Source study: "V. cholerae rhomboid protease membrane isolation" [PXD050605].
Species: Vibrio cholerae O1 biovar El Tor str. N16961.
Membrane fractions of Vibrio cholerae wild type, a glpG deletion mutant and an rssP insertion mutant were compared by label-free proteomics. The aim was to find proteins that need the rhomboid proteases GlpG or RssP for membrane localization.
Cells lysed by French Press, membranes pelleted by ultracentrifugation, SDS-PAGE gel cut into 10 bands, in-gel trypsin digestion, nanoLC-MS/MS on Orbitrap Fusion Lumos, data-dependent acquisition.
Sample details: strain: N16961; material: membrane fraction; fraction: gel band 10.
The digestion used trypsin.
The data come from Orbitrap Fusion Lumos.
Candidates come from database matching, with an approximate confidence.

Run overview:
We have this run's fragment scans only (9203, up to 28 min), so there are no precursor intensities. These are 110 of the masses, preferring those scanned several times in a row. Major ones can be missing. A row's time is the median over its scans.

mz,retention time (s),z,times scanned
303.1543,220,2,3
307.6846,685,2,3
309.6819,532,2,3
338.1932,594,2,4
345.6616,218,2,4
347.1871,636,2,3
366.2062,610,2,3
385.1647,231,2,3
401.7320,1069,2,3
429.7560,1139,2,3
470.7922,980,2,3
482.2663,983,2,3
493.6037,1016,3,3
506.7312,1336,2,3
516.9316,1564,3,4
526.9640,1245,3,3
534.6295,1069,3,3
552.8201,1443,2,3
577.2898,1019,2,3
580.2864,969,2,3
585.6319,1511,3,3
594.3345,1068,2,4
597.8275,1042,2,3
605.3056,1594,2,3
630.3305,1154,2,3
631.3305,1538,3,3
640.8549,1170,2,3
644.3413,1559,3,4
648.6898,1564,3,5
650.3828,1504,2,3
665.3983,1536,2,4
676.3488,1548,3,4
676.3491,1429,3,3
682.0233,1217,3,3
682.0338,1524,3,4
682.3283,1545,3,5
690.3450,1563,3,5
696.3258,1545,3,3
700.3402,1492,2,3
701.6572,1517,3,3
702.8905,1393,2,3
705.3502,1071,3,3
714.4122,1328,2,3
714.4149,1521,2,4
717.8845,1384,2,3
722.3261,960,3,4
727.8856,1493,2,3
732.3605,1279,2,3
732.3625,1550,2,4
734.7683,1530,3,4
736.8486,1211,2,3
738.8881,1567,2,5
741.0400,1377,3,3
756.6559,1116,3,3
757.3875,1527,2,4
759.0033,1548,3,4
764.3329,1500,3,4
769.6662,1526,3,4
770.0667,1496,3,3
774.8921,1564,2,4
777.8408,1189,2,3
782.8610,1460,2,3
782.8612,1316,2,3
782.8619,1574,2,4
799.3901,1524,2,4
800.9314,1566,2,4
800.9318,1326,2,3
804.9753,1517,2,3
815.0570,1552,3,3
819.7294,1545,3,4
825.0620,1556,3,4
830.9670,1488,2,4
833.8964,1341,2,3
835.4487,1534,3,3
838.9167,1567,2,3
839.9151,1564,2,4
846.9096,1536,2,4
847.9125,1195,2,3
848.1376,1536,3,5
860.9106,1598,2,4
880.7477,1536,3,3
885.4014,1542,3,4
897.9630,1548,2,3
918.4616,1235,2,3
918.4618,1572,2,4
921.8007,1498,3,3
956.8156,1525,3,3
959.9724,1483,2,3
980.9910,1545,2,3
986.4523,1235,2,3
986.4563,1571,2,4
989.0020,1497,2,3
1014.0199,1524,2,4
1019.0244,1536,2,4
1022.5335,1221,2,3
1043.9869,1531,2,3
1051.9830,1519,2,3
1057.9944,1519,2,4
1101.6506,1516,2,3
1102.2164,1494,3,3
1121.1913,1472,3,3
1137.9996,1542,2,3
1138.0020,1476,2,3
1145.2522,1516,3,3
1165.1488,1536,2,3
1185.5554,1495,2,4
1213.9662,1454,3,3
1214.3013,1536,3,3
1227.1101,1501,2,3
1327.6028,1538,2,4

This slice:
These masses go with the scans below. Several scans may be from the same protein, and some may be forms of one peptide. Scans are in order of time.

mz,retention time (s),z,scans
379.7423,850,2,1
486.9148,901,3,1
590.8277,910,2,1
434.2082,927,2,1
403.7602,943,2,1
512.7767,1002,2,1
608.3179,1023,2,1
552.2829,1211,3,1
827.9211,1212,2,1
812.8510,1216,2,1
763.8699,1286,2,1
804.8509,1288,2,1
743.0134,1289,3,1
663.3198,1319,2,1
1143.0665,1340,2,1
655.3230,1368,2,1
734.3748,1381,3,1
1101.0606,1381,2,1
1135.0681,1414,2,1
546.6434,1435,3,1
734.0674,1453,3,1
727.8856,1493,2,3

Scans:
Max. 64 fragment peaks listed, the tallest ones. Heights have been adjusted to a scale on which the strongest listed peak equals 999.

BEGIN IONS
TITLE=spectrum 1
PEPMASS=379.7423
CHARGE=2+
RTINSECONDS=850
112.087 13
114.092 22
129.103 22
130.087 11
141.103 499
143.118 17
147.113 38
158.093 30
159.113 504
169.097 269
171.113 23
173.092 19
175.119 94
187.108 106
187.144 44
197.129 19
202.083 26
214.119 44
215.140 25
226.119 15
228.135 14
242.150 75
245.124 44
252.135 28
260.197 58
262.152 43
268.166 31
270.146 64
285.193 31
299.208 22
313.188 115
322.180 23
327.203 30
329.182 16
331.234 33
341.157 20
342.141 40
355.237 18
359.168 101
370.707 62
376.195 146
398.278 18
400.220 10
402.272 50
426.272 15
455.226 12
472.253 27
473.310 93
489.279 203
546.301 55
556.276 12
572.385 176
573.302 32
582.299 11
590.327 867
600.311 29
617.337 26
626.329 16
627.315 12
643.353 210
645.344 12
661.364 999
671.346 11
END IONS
Sequence: SVVAAAIK
Certainty: high
From: Pyruvate dehydrogenase E1 component (VC_2414, Q9KPF4)
Marked peaks: [(129.103, "y1-H2O"), (130.087, "y1-NH3"), (147.113, "y1"), (159.113, "a2"), (169.097, "b2-H2O"), (187.108, "b2"), (214.119, "int. AAA"), (242.150, "int. VAA"), (260.197, "y2"), (268.166, "b3-H2O"), (313.188, "int. VAAA"), (327.203, "int. AAAI"), (331.234, "y3"), (402.272, "y4"), (473.310, "y5")]

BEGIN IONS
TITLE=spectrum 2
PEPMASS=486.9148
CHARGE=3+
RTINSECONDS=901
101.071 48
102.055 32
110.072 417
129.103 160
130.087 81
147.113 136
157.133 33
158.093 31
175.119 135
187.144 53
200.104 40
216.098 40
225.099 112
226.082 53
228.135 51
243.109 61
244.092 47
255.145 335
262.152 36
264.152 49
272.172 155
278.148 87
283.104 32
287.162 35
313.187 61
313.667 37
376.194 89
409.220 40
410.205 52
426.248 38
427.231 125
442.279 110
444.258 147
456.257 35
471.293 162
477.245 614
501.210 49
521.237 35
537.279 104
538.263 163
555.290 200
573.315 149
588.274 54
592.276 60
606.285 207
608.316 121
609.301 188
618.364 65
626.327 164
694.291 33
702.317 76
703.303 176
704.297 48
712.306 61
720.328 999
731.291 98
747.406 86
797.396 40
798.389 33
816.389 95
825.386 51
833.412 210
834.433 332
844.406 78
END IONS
Sequence: QALNQAINETNSR
Certainty: high
From: MSHA biogenesis protein MshL (VC_0402, Q9KUV9)
Marked peaks: [(101.071, "a1"), (102.055, "imm(E)"), (158.093, "y1-NH3"), (175.119, "y1"), (200.104, "b2"), (216.098, "int. TN"), (226.082, "int. NE-H2O"), (228.135, "int. LN"), (243.109, "int. NQ"), (244.092, "int. NE"), (262.152, "y2"), (313.187, "b3"), (376.194, "y3"), (409.220, "b4-H2O"), (410.205, "b4-NH3"), (427.231, "b4"), (477.245, "y4"), (537.279, "b5-H2O"), (538.263, "b5-NH3"), (555.290, "b5"), (588.274, "y5-H2O"), (606.285, "y5"), (608.316, "b6-H2O"), (609.301, "b6-NH3"), (626.327, "b6"), (702.317, "y6-H2O"), (703.303, "y6-NH3"), (720.328, "y6"), (816.389, "y7-NH3"), (833.412, "y7")]
Further peaks fit a co-eluting peptide: HSEFPGGLK (2+, m/z 486.25): y1 147.113, b2 225.099, y5 471.293, b4 501.210, y6 618.364, b7 712.306, y7 747.406, b8 825.386, y8 834.433

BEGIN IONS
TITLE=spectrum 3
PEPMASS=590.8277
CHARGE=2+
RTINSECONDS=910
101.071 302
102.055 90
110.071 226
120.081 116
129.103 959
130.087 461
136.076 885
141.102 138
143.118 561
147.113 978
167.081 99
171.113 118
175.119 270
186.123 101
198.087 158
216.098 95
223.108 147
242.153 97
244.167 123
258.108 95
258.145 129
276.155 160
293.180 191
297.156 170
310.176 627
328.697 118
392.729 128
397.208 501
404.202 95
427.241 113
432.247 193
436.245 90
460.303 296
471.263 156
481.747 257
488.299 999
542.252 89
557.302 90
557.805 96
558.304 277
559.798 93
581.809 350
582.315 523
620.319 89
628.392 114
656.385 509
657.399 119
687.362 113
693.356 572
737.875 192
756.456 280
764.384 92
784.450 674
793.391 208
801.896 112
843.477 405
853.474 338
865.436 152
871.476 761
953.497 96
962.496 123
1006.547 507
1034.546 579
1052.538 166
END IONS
Sequence: RAFIPAQSYK
Certainty: high
From: Pyruvate dehydrogenase E1 component (VC_2414, Q9KPF4)
Marked peaks: [(101.071, "imm(Q)"), (120.081, "imm(F)"), (129.103, "y1-H2O"), (130.087, "y1-NH3"), (136.076, "imm(Y)"), (147.113, "y1"), (198.087, "int. QS-H2O"), (216.098, "int. QS"), (293.180, "b5^2"), (297.156, "int. PAQ"), (310.176, "y2"), (328.697, "b6^2"), (392.729, "b7^2"), (397.208, "y3"), (427.241, "b8-H2O^2"), (436.245, "b8^2"), (460.303, "a4"), (471.263, "b4-NH3"), (488.299, "b4"), (582.315, "precursor-NH3^2"), (628.392, "a6"), (656.385, "b6"), (693.356, "y6"), (756.456, "a7"), (784.450, "b7"), (853.474, "b8-H2O"), (871.476, "b8"), (953.497, "y8"), (1006.547, "y9-H2O"), (1034.546, "b9")]

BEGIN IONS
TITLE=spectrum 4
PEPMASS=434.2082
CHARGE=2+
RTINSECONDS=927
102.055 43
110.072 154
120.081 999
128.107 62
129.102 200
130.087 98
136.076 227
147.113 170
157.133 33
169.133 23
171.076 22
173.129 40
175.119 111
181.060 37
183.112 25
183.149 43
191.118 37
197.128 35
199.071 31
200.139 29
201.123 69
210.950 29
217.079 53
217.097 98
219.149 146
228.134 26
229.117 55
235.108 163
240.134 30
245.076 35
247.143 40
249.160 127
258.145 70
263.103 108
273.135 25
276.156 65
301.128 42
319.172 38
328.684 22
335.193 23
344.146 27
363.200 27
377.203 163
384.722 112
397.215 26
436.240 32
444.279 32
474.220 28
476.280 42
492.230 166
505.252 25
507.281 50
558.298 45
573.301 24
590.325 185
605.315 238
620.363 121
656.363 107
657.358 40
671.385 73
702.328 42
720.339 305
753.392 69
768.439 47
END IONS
Sequence: FDIDTEK
Certainty: high
From: Pyruvate dehydrogenase E1 component (VC_2414, Q9KPF4)
Marked peaks: [(102.055, "imm(E)"), (120.081, "imm(F)"), (129.102, "y1-H2O"), (130.087, "y1-NH3"), (147.113, "y1"), (201.123, "int. DI-CO"), (229.117, "int. DI"), (235.108, "a2"), (258.145, "y2-H2O"), (263.103, "b2"), (276.156, "y2"), (344.146, "int. DID"), (377.203, "y3"), (474.220, "y4-H2O"), (492.230, "y4"), (605.315, "y5"), (702.328, "y6-H2O"), (720.339, "y6")]

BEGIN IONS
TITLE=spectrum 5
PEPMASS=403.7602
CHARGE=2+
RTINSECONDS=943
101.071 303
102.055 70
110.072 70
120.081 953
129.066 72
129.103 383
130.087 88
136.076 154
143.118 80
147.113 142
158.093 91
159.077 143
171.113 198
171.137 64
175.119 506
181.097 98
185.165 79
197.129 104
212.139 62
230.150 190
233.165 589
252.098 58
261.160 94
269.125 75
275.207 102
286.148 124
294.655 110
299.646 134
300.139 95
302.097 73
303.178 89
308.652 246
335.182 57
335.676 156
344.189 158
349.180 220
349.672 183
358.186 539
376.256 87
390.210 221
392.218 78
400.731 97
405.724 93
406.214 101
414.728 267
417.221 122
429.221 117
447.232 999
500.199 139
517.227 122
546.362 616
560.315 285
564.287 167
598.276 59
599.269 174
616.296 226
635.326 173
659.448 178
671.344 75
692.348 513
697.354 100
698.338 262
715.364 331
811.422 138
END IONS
Sequence: FLGLTKK
Certainty: high
From: GDP-mannose 4,6-dehydratase (gmd, Q06952)
Marked peaks: [(120.081, "imm(F)"), (129.103, "y1-H2O"), (130.087, "y1-NH3"), (147.113, "y1"), (233.165, "a2"), (261.160, "b2"), (275.207, "y2"), (376.256, "y3"), (546.362, "y5"), (659.448, "y6")]
Further peaks fit a co-eluting peptide: QGHGHVVIVQIGSQR (4+, m/z 404.48): y1 175.119, y2 303.178, y3 390.210, y4 447.232, b5 517.227, y5 560.315, b6 616.296, b7 715.364

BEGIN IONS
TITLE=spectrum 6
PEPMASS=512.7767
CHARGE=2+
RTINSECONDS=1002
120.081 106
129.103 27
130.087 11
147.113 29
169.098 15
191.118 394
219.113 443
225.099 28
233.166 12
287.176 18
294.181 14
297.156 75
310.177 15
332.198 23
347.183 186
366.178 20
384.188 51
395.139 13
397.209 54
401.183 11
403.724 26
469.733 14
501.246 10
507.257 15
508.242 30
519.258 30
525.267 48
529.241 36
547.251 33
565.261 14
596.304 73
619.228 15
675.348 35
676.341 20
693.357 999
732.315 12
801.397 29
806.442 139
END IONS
Against scan 3, this peptide measures about 156.10 Da lighter. Shared peaks include scan 3's y1, y2, y3 and y6. Moved by the same mass: scan 3's b4 to 332.198 (b3 here).
Sequence: AFIPAQSYK
Certainty: high
From: Pyruvate dehydrogenase E1 component (VC_2414, Q9KPF4)
Marked peaks: [(120.081, "imm(F)"), (129.103, "y1-H2O"), (130.087, "y1-NH3"), (147.113, "y1"), (169.098, "int. PA"), (191.118, "a2"), (219.113, "b2"), (297.156, "int. PAQ"), (310.177, "y2"), (332.198, "b3"), (347.183, "y6^2"), (384.188, "int. PAQS"), (397.209, "y3"), (403.724, "y7^2"), (507.257, "y4-H2O"), (508.242, "y4-NH3"), (525.267, "y4"), (547.251, "int. PAQSY"), (596.304, "y5"), (675.348, "y6-H2O"), (693.357, "y6"), (806.442, "y7")]

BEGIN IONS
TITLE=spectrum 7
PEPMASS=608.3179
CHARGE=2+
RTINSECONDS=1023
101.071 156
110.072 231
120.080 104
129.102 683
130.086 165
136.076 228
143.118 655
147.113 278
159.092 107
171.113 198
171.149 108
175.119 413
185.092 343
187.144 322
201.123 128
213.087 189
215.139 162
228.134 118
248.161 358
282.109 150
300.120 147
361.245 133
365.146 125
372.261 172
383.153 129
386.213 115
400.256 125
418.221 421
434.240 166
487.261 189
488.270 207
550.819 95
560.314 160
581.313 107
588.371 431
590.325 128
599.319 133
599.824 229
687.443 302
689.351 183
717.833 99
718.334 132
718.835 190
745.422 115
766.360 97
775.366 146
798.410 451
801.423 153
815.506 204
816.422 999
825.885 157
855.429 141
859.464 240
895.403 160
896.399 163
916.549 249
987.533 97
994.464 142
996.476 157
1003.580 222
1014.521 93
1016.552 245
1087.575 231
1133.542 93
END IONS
Sequence: LDQGLESQIGR
Certainty: fairly high
From: ABC transporter, ATP-binding protein (VC_1499, Q9KRY4)
Marked peaks: [(101.071, "imm(Q)"), (175.119, "y1"), (201.123, "a2"), (560.314, "y5"), (599.319, "precursor-H2O^2"), (689.351, "y6"), (859.464, "y8"), (987.533, "y9")]
Further peaks fit a co-eluting peptide: KASIPEGVWTK (2+, m/z 608.34): y1 147.113, y2 248.161, b4 400.256, y3 434.240, y7 816.422, y10 1087.575

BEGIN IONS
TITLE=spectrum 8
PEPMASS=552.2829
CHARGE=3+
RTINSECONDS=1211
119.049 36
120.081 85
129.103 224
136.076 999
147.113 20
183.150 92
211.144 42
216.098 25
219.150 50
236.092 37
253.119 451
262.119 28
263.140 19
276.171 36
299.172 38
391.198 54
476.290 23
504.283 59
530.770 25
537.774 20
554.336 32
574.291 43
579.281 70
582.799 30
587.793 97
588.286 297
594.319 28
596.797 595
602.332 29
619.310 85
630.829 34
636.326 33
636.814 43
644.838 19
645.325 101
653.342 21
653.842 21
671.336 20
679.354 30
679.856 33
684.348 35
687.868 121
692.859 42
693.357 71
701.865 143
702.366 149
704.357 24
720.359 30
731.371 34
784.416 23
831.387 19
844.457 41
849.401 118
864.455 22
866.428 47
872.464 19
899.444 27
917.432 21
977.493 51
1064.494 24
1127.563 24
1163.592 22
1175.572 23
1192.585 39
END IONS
Sequence: KFDIDTEKTNPLYA
Certainty: high
From: Pyruvate dehydrogenase E1 component (VC_2414, Q9KPF4)
Marked peaks: [(120.081, "imm(F)"), (136.076, "imm(Y)"), (183.150, "int. PL-CO"), (211.144, "int. PL"), (216.098, "int. TN"), (253.119, "y2"), (276.171, "b2"), (391.198, "b3"), (476.290, "a4"), (504.283, "b4"), (530.770, "b9-H2O^2"), (587.793, "b10-H2O^2"), (588.286, "b10-NH3^2"), (596.797, "b10^2"), (619.310, "b5"), (636.814, "b11-NH3^2"), (645.325, "b11^2"), (692.859, "b12-H2O^2"), (693.357, "b12-NH3^2"), (701.865, "b12^2"), (702.366, "b12^2 M+1"), (720.359, "b6"), (831.387, "b7-H2O"), (849.401, "b7"), (977.493, "b8"), (1192.585, "b10")]

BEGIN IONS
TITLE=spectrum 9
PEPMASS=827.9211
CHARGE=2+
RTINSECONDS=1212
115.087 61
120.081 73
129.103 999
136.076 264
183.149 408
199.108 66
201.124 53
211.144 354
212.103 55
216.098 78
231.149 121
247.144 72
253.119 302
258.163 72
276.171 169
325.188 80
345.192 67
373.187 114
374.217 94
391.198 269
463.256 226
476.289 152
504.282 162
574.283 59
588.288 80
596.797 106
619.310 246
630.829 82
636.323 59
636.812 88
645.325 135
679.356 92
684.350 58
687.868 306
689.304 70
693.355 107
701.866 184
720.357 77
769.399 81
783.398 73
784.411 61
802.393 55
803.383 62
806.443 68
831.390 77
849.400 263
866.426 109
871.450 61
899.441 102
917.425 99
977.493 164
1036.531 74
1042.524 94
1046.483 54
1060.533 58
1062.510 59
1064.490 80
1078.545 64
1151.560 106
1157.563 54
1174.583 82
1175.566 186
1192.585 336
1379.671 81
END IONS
The same neutral mass as scan 8, in a different charge state and at about the same time. Recurring here: scan 8's b6, b7, b8, b10, b10^2, b11^2, b12^2 and y2.
Sequence: KFDIDTEKTNPLYA
Certainty: high
From: Pyruvate dehydrogenase E1 component (VC_2414, Q9KPF4)
Marked peaks: [(120.081, "imm(F)"), (136.076, "imm(Y)"), (183.149, "int. PL-CO"), (211.144, "int. PL"), (212.103, "int. NP"), (216.098, "int. TN"), (253.119, "y2"), (258.163, "b2-H2O"), (276.171, "b2"), (325.188, "int. NPL"), (373.187, "b3-H2O"), (391.198, "b3"), (463.256, "y4"), (476.289, "a4"), (504.282, "b4"), (588.288, "b10-NH3^2"), (596.797, "b10^2"), (619.310, "b5"), (636.323, "b11-H2O^2"), (636.812, "b11-NH3^2"), (645.325, "b11^2"), (693.355, "b12-NH3^2"), (701.866, "b12^2"), (720.357, "b6"), (783.398, "b13^2"), (806.443, "y7"), (831.390, "b7-H2O"), (849.400, "b7"), (977.493, "b8"), (1036.531, "y9"), (1060.533, "b9-H2O"), (1078.545, "b9"), (1151.560, "y10"), (1174.583, "b10-H2O"), (1175.566, "b10-NH3"), (1192.585, "b10"), (1379.671, "y12")]

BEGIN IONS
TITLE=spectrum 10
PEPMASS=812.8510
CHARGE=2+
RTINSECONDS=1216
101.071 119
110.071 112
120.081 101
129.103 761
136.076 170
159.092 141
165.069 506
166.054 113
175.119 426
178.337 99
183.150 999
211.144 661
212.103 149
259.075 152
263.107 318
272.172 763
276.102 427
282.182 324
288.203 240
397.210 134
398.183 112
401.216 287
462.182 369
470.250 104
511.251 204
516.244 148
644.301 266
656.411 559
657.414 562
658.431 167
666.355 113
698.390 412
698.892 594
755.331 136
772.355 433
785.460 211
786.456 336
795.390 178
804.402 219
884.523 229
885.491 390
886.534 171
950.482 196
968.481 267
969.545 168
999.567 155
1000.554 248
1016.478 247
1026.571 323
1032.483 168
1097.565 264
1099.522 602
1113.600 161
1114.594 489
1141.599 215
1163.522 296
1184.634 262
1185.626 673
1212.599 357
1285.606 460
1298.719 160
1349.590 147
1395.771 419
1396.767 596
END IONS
Sequence: M(+15.99)QWMM(+15.99)LQQDEPR
Certainty: medium
Close rivals: M(+15.99)QWM(+15.99)MLQQDEPR, very low
The doubt is over which residue is modified.
From: GDP-mannose 4,6-dehydratase (gmd, Q06952)
Marked peaks for the first candidate: [(101.071, "imm(Q)"), (159.092, "imm(W)"), (175.119, "y1"), (212.103, "b2-CH4SO"), (259.075, "b2-NH3"), (272.172, "y2"), (276.102, "b2"), (398.183, "b3-CH4SO"), (401.216, "y3"), (462.182, "b3"), (516.244, "y4"), (644.301, "y5"), (755.331, "y6-NH3"), (772.355, "y6"), (968.481, "y8-CH4SO"), (1032.483, "y8"), (1099.522, "y9-CH4SO"), (1163.522, "y9"), (1285.606, "y10-CH4SO"), (1349.590, "y10")]

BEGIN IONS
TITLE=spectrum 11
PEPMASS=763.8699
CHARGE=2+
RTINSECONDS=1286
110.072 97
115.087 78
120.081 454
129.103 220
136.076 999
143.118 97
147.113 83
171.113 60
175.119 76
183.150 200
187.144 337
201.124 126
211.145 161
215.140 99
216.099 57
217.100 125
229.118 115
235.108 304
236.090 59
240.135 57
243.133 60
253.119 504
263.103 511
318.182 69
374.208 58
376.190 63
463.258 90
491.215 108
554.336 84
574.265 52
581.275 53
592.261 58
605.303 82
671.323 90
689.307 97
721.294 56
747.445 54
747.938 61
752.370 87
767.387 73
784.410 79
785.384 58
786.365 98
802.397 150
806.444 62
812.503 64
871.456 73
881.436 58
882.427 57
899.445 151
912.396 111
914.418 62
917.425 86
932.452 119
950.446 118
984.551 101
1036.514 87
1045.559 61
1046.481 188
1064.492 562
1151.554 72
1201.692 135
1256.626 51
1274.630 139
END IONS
Against scan 8, the neutral mass is about 128.10 Da lighter. Recurring here: scan 8's y2. Shifted by that mass: that scan's b3 to 263.103 (b2 here), b4 to 376.190 (b3 here), b5 to 491.215 (b4 here), b6 to 592.261 (b5 here), b10 to 1064.492 (b9 here).
Sequence: FDIDTEKTNPLYA
Certainty: high
From: Pyruvate dehydrogenase E1 component (VC_2414, Q9KPF4)
Marked peaks: [(120.081, "imm(F)"), (136.076, "imm(Y)"), (183.150, "int. PL-CO"), (201.124, "int. DI-CO"), (211.145, "int. PL"), (216.099, "int. TN"), (229.118, "int. DI"), (235.108, "a2"), (253.119, "y2"), (263.103, "b2"), (374.208, "int. PLY"), (376.190, "b3"), (463.258, "y4"), (491.215, "b4"), (581.275, "b10^2"), (592.261, "b5"), (806.444, "y7"), (950.446, "b8"), (1046.481, "b9-H2O"), (1064.492, "b9"), (1151.554, "y10"), (1256.626, "b11-H2O"), (1274.630, "b11")]

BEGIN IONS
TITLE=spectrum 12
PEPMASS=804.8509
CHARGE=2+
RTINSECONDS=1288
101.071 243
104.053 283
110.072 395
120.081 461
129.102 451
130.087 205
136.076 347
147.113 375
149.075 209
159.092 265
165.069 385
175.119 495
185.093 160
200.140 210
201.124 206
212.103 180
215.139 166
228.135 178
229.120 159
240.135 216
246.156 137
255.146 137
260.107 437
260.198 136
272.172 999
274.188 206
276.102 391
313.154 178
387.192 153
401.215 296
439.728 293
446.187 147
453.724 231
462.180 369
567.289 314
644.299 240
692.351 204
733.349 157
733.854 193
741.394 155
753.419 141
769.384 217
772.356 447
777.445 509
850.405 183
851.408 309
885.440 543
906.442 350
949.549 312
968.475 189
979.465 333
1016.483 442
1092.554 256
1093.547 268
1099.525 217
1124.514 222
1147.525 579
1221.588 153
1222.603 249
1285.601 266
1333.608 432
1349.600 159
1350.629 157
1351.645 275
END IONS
Sequence: M(+15.99)QWMMLQQDEPR
Certainty: high
From: GDP-mannose 4,6-dehydratase (gmd, Q06952)
Marked peaks: [(101.071, "imm(Q)"), (104.053, "imm(M)"), (159.092, "imm(W)"), (175.119, "y1"), (212.103, "b2-CH4SO"), (255.146, "y2-NH3"), (272.172, "y2"), (276.102, "b2"), (401.215, "y3"), (446.187, "int. QWM"), (462.180, "b3"), (644.299, "y5"), (772.356, "y6"), (885.440, "y7"), (1016.483, "y8"), (1147.525, "y9"), (1333.608, "y10")]

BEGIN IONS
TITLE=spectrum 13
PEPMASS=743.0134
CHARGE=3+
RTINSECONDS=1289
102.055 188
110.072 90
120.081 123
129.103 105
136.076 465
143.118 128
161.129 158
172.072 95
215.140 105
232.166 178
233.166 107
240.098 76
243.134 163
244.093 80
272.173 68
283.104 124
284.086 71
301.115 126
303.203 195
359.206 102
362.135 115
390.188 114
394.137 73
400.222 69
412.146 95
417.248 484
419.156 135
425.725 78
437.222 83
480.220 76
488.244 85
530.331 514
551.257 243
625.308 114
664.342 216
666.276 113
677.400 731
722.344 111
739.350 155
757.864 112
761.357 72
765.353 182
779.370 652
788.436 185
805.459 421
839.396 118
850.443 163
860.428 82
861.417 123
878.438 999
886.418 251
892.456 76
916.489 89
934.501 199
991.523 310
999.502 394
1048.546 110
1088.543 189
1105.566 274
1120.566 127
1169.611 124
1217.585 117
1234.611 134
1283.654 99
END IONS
Sequence: ESYGIYAC(+57.02)NGILFNHESPR
Certainty: high
From: GDP-mannose 4,6-dehydratase (gmd, Q06952)
Marked peaks: [(102.055, "a1"), (110.072, "imm(H)"), (120.081, "imm(F)"), (136.076, "imm(Y)"), (272.173, "y2"), (359.206, "y3"), (362.135, "b3-H2O"), (419.156, "b4-H2O"), (488.244, "y4"), (625.308, "y5"), (722.344, "y12^2"), (739.350, "y6"), (757.864, "y13^2"), (839.396, "y14^2"), (886.418, "y7"), (999.502, "y8"), (1169.611, "y10"), (1283.654, "y11")]

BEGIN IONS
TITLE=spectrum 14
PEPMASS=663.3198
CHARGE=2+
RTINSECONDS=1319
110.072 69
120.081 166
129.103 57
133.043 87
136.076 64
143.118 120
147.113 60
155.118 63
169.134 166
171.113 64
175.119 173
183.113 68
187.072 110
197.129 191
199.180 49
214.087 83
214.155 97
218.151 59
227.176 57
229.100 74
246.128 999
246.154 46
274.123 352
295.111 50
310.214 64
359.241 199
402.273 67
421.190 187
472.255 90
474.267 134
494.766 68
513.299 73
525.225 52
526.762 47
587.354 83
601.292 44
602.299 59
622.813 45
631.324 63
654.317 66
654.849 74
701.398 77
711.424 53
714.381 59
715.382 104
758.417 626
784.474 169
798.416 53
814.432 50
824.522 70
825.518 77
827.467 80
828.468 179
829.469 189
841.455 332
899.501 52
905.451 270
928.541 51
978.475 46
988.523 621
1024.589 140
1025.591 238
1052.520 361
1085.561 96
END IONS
Sequence: C(+57.02)LFM(+15.99)GNLDALR
Certainty: high
From: GDP-mannose 4,6-dehydratase (gmd, Q06952)
Marked peaks: [(120.081, "imm(F)"), (133.043, "a1"), (175.119, "y1"), (246.128, "a2"), (274.123, "b2"), (295.111, "int. FM(+15.99)"), (359.241, "y3"), (421.190, "b3"), (474.267, "y4"), (494.766, "y9-CH4SO^2"), (526.762, "y9^2"), (587.354, "y5"), (631.324, "precursor-CH4SO^2"), (654.317, "precursor-H2O^2"), (701.398, "y6"), (758.417, "y7"), (841.455, "y8-CH4SO"), (905.451, "y8"), (988.523, "y9-CH4SO"), (1052.520, "y9")]
Further peaks fit a co-eluting peptide: EGIPVLLEPEAR (2+, m/z 661.87): b2 187.072, y2 246.154, y4 472.255, y5 601.292, y6 714.381, y7 827.467

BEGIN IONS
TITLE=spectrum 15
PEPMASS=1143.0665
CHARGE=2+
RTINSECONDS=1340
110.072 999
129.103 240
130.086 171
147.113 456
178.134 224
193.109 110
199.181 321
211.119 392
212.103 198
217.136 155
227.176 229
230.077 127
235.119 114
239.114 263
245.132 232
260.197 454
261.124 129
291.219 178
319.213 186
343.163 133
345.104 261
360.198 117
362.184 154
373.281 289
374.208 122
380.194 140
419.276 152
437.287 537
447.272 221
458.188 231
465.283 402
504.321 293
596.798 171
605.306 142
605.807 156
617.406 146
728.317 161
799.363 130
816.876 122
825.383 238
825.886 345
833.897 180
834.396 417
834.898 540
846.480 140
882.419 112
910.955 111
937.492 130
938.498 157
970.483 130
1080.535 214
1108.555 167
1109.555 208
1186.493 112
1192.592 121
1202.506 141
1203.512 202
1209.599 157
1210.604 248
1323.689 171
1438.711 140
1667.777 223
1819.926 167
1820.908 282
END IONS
Sequence: VPYIAQVM(+15.99)GTEPAIAATDYMK
Certainty: fairly high
From: Pyruvate dehydrogenase E1 component (VC_2414, Q9KPF4)
Marked peaks: [(129.103, "y1-H2O"), (130.086, "y1-NH3"), (147.113, "y1"), (261.124, "y2-NH3"), (360.198, "b3"), (605.306, "y11^2"), (605.807, "y11^2 M+1"), (728.317, "y6"), (799.363, "y7"), (1080.535, "y10"), (1209.599, "y11")]
Further peaks fit a co-eluting peptide: IITHPNFNGNTLDNDIMLIK (2+, m/z 1142.10): b2 227.176, y2 260.197, y3 373.281, b4 465.283, y4 504.321, y5 617.406, y7 846.480, b8 937.492, b10 1108.555

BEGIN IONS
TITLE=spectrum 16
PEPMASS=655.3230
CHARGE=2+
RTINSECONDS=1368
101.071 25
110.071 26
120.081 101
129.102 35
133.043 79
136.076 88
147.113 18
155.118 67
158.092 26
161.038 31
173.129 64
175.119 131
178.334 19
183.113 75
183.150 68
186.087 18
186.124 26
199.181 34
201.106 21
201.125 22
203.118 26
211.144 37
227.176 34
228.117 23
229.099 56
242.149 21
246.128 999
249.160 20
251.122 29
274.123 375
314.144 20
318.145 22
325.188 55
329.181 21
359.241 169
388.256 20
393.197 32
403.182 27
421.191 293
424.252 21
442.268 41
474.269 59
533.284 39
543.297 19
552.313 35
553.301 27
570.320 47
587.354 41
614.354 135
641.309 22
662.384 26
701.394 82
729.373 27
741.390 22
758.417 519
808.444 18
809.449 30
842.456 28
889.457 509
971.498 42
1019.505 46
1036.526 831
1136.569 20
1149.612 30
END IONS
Against scan 14, this peptide measures about 15.99 Da lighter. Shared peaks include scan 14's b2, b3, y1, y3, y4, y5, y6 and y7. Moved by the same mass: that scan's y8 to 889.457, y9 to 1036.526.
Sequence: C(+57.02)LFMGNLDALR
Certainty: high
From: GDP-mannose 4,6-dehydratase (gmd, Q06952)
Marked peaks: [(120.081, "imm(F)"), (133.043, "a1"), (158.092, "y1-NH3"), (175.119, "y1"), (246.128, "a2"), (274.123, "b2"), (359.241, "y3"), (393.197, "a3"), (403.182, "b3-H2O"), (421.191, "b3"), (474.269, "y4"), (587.354, "y5"), (701.394, "y6"), (741.390, "y7-NH3"), (758.417, "y7"), (889.457, "y8"), (1019.505, "y9-NH3"), (1036.526, "y9"), (1149.612, "y10")]

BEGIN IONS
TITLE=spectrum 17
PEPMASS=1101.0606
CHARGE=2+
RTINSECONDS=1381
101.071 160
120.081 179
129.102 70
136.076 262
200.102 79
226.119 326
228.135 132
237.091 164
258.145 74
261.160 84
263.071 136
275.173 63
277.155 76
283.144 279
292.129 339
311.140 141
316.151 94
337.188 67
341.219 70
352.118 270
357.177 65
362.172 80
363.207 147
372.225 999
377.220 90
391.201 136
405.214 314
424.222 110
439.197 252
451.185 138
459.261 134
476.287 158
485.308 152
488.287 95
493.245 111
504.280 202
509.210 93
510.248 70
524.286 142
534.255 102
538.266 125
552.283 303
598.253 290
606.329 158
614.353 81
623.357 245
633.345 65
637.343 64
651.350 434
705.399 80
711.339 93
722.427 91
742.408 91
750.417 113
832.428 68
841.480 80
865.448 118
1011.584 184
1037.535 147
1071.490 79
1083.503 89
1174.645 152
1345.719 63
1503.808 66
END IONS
Sequence: FYQASTSELYGLVQEIPQK
Certainty: high
From: GDP-mannose 4,6-dehydratase (gmd, Q06952)
Marked peaks: [(101.071, "imm(Q)"), (120.081, "imm(F)"), (129.102, "y1-H2O"), (136.076, "imm(Y)"), (258.145, "y2-NH3"), (275.173, "y2"), (283.144, "a2"), (311.140, "b2"), (341.219, "int. LVQ"), (357.177, "int. VQE"), (372.225, "y3"), (439.197, "b3"), (485.308, "y4"), (614.353, "y5"), (742.408, "y6"), (841.480, "y7"), (1011.584, "y9"), (1174.645, "y10"), (1503.808, "y13")]

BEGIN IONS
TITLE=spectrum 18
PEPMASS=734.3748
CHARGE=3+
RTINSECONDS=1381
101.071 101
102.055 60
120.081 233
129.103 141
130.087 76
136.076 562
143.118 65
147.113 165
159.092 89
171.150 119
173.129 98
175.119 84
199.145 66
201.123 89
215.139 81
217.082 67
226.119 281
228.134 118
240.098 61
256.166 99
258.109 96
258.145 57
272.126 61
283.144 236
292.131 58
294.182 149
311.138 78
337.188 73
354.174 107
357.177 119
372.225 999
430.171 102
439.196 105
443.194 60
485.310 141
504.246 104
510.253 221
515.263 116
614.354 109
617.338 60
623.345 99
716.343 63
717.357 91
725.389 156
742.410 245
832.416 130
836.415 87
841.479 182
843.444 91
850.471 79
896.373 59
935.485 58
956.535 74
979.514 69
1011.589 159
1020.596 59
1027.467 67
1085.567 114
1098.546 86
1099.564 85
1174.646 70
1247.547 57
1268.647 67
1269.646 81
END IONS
Same neutral mass as scan 17, in a different charge state and at about the same time. Recurring here: scan 17's b3, y3, y4, y5, y6, y7, y9 and y10.
Sequence: FYQASTSELYGLVQEIPQK
Certainty: high
From: GDP-mannose 4,6-dehydratase (gmd, Q06952)
Marked peaks: [(101.071, "imm(Q)"), (102.055, "imm(E)"), (120.081, "imm(F)"), (129.103, "y1-H2O"), (130.087, "y1-NH3"), (136.076, "imm(Y)"), (147.113, "y1"), (217.082, "int. SE"), (226.119, "int. PQ"), (228.134, "int. VQ"), (240.098, "int. QE-H2O"), (258.109, "int. QE"), (258.145, "y2-NH3"), (283.144, "a2"), (292.131, "int. YQ"), (311.138, "b2"), (357.177, "int. VQE"), (372.225, "y3"), (439.196, "b3"), (485.310, "y4"), (614.354, "y5"), (725.389, "y6-NH3"), (742.410, "y6"), (841.479, "y7"), (896.373, "b8-H2O"), (1011.589, "y9"), (1027.467, "b9"), (1174.646, "y10"), (1247.547, "b11")]

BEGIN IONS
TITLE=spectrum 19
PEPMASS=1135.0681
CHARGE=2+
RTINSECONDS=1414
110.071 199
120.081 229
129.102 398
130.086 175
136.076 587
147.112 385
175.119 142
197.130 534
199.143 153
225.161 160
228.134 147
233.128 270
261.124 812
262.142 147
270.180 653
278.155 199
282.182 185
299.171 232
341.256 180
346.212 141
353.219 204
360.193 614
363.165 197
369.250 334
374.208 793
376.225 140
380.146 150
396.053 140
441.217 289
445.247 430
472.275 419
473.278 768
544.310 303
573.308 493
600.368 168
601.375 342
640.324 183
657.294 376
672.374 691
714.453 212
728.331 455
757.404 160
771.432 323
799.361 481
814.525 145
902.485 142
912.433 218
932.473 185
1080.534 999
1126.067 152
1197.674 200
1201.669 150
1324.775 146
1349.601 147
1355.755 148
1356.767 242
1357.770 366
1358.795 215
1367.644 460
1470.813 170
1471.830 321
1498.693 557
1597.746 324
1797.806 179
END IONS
Against scan 15, the neutral mass is about 16.00 Da lighter. The peaks in common include scan 15's b3, y1, y6, y7 and y10.
Sequence: VPYIAQVMGTEPAIAATDYMK
Certainty: high
From: Pyruvate dehydrogenase E1 component (VC_2414, Q9KPF4)
Marked peaks: [(129.102, "y1-H2O"), (130.086, "y1-NH3"), (136.076, "imm(Y)"), (147.112, "y1"), (197.130, "b2"), (228.134, "int. QV"), (261.124, "y2-NH3"), (278.155, "y2"), (282.182, "int. PAI"), (299.171, "int. AQV"), (353.219, "int. PAIA"), (360.193, "b3"), (374.208, "int. PYI"), (380.146, "int. TDY"), (441.217, "y3"), (445.247, "int. PYIA"), (473.278, "b4"), (544.310, "b5"), (573.308, "int. PYIAQ"), (657.294, "y5"), (672.374, "b6"), (728.331, "y6"), (771.432, "b7"), (799.361, "y7"), (902.485, "b8"), (912.433, "y8"), (1080.534, "y10"), (1126.067, "precursor-H2O^2"), (1367.644, "y13"), (1498.693, "y14"), (1597.746, "y15")]

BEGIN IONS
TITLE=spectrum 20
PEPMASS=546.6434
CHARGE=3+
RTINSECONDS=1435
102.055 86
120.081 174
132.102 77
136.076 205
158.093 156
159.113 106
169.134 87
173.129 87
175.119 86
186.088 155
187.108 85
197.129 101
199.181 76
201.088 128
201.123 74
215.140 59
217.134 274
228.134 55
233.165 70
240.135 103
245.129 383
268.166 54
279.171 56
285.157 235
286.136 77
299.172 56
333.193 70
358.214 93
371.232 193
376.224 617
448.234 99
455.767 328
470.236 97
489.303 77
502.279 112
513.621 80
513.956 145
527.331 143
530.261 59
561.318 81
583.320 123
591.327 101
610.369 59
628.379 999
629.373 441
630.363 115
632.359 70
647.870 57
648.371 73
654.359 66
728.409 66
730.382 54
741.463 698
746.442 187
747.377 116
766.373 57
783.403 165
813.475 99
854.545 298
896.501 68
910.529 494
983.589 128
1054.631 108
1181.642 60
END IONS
Sequence: VPFLGDVPALGHLFR
Certainty: high
From: MSHA biogenesis protein MshL (VC_0402, Q9KUV9)
Marked peaks: [(120.081, "imm(F)"), (158.093, "y1-NH3"), (169.134, "a2"), (175.119, "y1"), (197.129, "b2"), (455.767, "y8^2"), (513.621, "y14^3"), (513.956, "y14^3 M+1"), (591.327, "y11^2"), (647.870, "y12^2"), (648.371, "y12^2 M+1"), (813.475, "y7"), (910.529, "y8"), (1181.642, "y11")]

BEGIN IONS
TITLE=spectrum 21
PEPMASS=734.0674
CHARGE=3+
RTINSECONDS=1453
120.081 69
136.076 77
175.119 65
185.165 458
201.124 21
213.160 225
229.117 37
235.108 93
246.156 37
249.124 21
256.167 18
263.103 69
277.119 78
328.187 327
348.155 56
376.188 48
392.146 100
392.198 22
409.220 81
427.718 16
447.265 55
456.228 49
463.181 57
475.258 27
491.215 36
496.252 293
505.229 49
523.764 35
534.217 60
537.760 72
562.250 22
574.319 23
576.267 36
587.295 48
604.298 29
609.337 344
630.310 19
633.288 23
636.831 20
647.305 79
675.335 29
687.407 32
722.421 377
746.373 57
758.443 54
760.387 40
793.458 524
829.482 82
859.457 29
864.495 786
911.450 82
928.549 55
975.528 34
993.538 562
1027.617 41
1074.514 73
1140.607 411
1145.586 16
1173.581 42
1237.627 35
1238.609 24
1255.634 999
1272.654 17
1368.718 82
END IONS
Sequence: RHFEVNAGYVVVAALNELAK
Certainty: high
From: Pyruvate dehydrogenase E1 component (VC_2414, Q9KPF4)
Marked peaks: [(120.081, "imm(F)"), (136.076, "imm(Y)"), (201.124, "y2-NH3"), (256.167, "int. AAL"), (376.188, "int. FEV"), (392.198, "b6^2"), (427.718, "b7^2"), (456.228, "b8^2"), (537.760, "b9^2"), (574.319, "y5"), (587.295, "b10^2"), (636.831, "b11^2"), (687.407, "y6"), (758.443, "y7"), (829.482, "y8"), (911.450, "b8"), (928.549, "y9"), (1027.617, "y10"), (1074.514, "b9"), (1145.586, "a10"), (1173.581, "b10"), (1255.634, "b11-NH3"), (1272.654, "b11")]
Further peaks fit a co-eluting peptide: VLDFEAALLSYAR (2+, m/z 734.40): y1 175.119, b2 213.160, y2 246.156, b3 328.187, y3 409.220, b4 475.258, y4 496.252, b5 604.298, y5 609.337, b6 675.335, y6 722.421, b7 746.373, y7 793.458, b8 859.457, y8 864.495, y9 993.538, y10 1140.607, y12 1368.718

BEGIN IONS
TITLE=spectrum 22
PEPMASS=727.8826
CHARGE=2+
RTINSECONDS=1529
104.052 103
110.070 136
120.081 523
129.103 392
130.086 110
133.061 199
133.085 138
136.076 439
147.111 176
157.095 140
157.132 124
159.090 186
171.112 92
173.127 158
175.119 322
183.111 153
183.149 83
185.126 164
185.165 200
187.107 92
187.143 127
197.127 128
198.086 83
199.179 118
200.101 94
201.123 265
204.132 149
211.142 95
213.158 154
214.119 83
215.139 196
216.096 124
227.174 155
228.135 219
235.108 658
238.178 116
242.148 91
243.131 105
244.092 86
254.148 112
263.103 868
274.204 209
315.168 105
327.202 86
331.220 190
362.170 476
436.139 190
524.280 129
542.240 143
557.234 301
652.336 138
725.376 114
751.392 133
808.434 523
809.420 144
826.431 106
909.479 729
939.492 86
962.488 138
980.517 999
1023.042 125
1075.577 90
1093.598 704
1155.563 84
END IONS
Sequence: DFVIATGVQYSVR
Certainty: high
From: GDP-mannose 4,6-dehydratase (gmd, Q06952)
Marked peaks: [(120.081, "imm(F)"), (129.103, "int. GV-CO"), (136.076, "imm(Y)"), (157.095, "int. GV"), (157.132, "int. IA-CO"), (175.119, "y1"), (185.126, "int. IA"), (185.165, "int. VI-CO"), (187.107, "int. SV"), (213.158, "int. VI"), (228.135, "int. VQ"), (235.108, "a2"), (263.103, "b2"), (362.170, "b3"), (524.280, "y4"), (652.336, "y5"), (808.434, "y7"), (909.479, "y8"), (980.517, "y9"), (1075.577, "y10-H2O"), (1093.598, "y10")]

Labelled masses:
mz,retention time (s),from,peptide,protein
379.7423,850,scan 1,SVVAAAIK,Pyruvate dehydrogenase E1 component (Q9KPF4)
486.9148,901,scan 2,QALNQAINETNSR,MSHA biogenesis protein MshL (Q9KUV9)
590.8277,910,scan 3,RAFIPAQSYK,Pyruvate dehydrogenase E1 component (Q9KPF4)
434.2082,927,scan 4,FDIDTEK,Pyruvate dehydrogenase E1 component (Q9KPF4)
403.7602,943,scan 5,FLGLTKK,gmd
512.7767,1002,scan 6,AFIPAQSYK,Pyruvate dehydrogenase E1 component (Q9KPF4)
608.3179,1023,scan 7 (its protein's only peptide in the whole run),LDQGLESQIGR,"ABC transporter, ATP-binding protein (Q9KRY4) (rests on one peptide)"
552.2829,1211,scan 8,KFDIDTEKTNPLYA,Pyruvate dehydrogenase E1 component (Q9KPF4)
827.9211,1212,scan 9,KFDIDTEKTNPLYA,Pyruvate dehydrogenase E1 component (Q9KPF4)
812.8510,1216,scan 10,M(+15.99)QWMM(+15.99)LQQDEPR (site uncertain),gmd
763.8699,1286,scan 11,FDIDTEKTNPLYA,Pyruvate dehydrogenase E1 component (Q9KPF4)
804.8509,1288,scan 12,M(+15.99)QWMMLQQDEPR,gmd
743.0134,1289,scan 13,ESYGIYAC(+57.02)NGILFNHESPR,gmd
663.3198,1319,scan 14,C(+57.02)LFM(+15.99)GNLDALR,gmd
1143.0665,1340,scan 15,VPYIAQVM(+15.99)GTEPAIAATDYMK,Pyruvate dehydrogenase E1 component (Q9KPF4)
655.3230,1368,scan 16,C(+57.02)LFMGNLDALR,gmd
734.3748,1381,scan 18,FYQASTSELYGLVQEIPQK,gmd
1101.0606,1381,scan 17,FYQASTSELYGLVQEIPQK,gmd
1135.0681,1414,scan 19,VPYIAQVMGTEPAIAATDYMK,Pyruvate dehydrogenase E1 component (Q9KPF4)
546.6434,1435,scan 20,VPFLGDVPALGHLFR,MSHA biogenesis protein MshL (Q9KUV9)
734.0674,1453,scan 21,RHFEVNAGYVVVAALNELAK,Pyruvate dehydrogenase E1 component (Q9KPF4)
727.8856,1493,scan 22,DFVIATGVQYSVR,gmd

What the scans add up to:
- Scans 1, 3, 4, 6, 8, 9, 11, 15, 19 and 21: 8 peptides of Pyruvate dehydrogenase E1 component (VC_2414, Q9KPF4). These scans cover residues 785-805, 812-821, 839-858 and 865-886 of its 886 residues.
- Scans 2 and 20: 2 peptides of MSHA biogenesis protein MshL (VC_0402, Q9KUV9). These scans cover residues 28-40 and 501-515 of its 559 residues.
- Scans 5, 10, 12, 13, 14, 16, 17, 18 and 22: 6 peptides of GDP-mannose 4,6-dehydratase (gmd, Q06952). These scans cover residues 120-126, 129-147, 174-192, 216-226 and 237-261 of its 373 residues.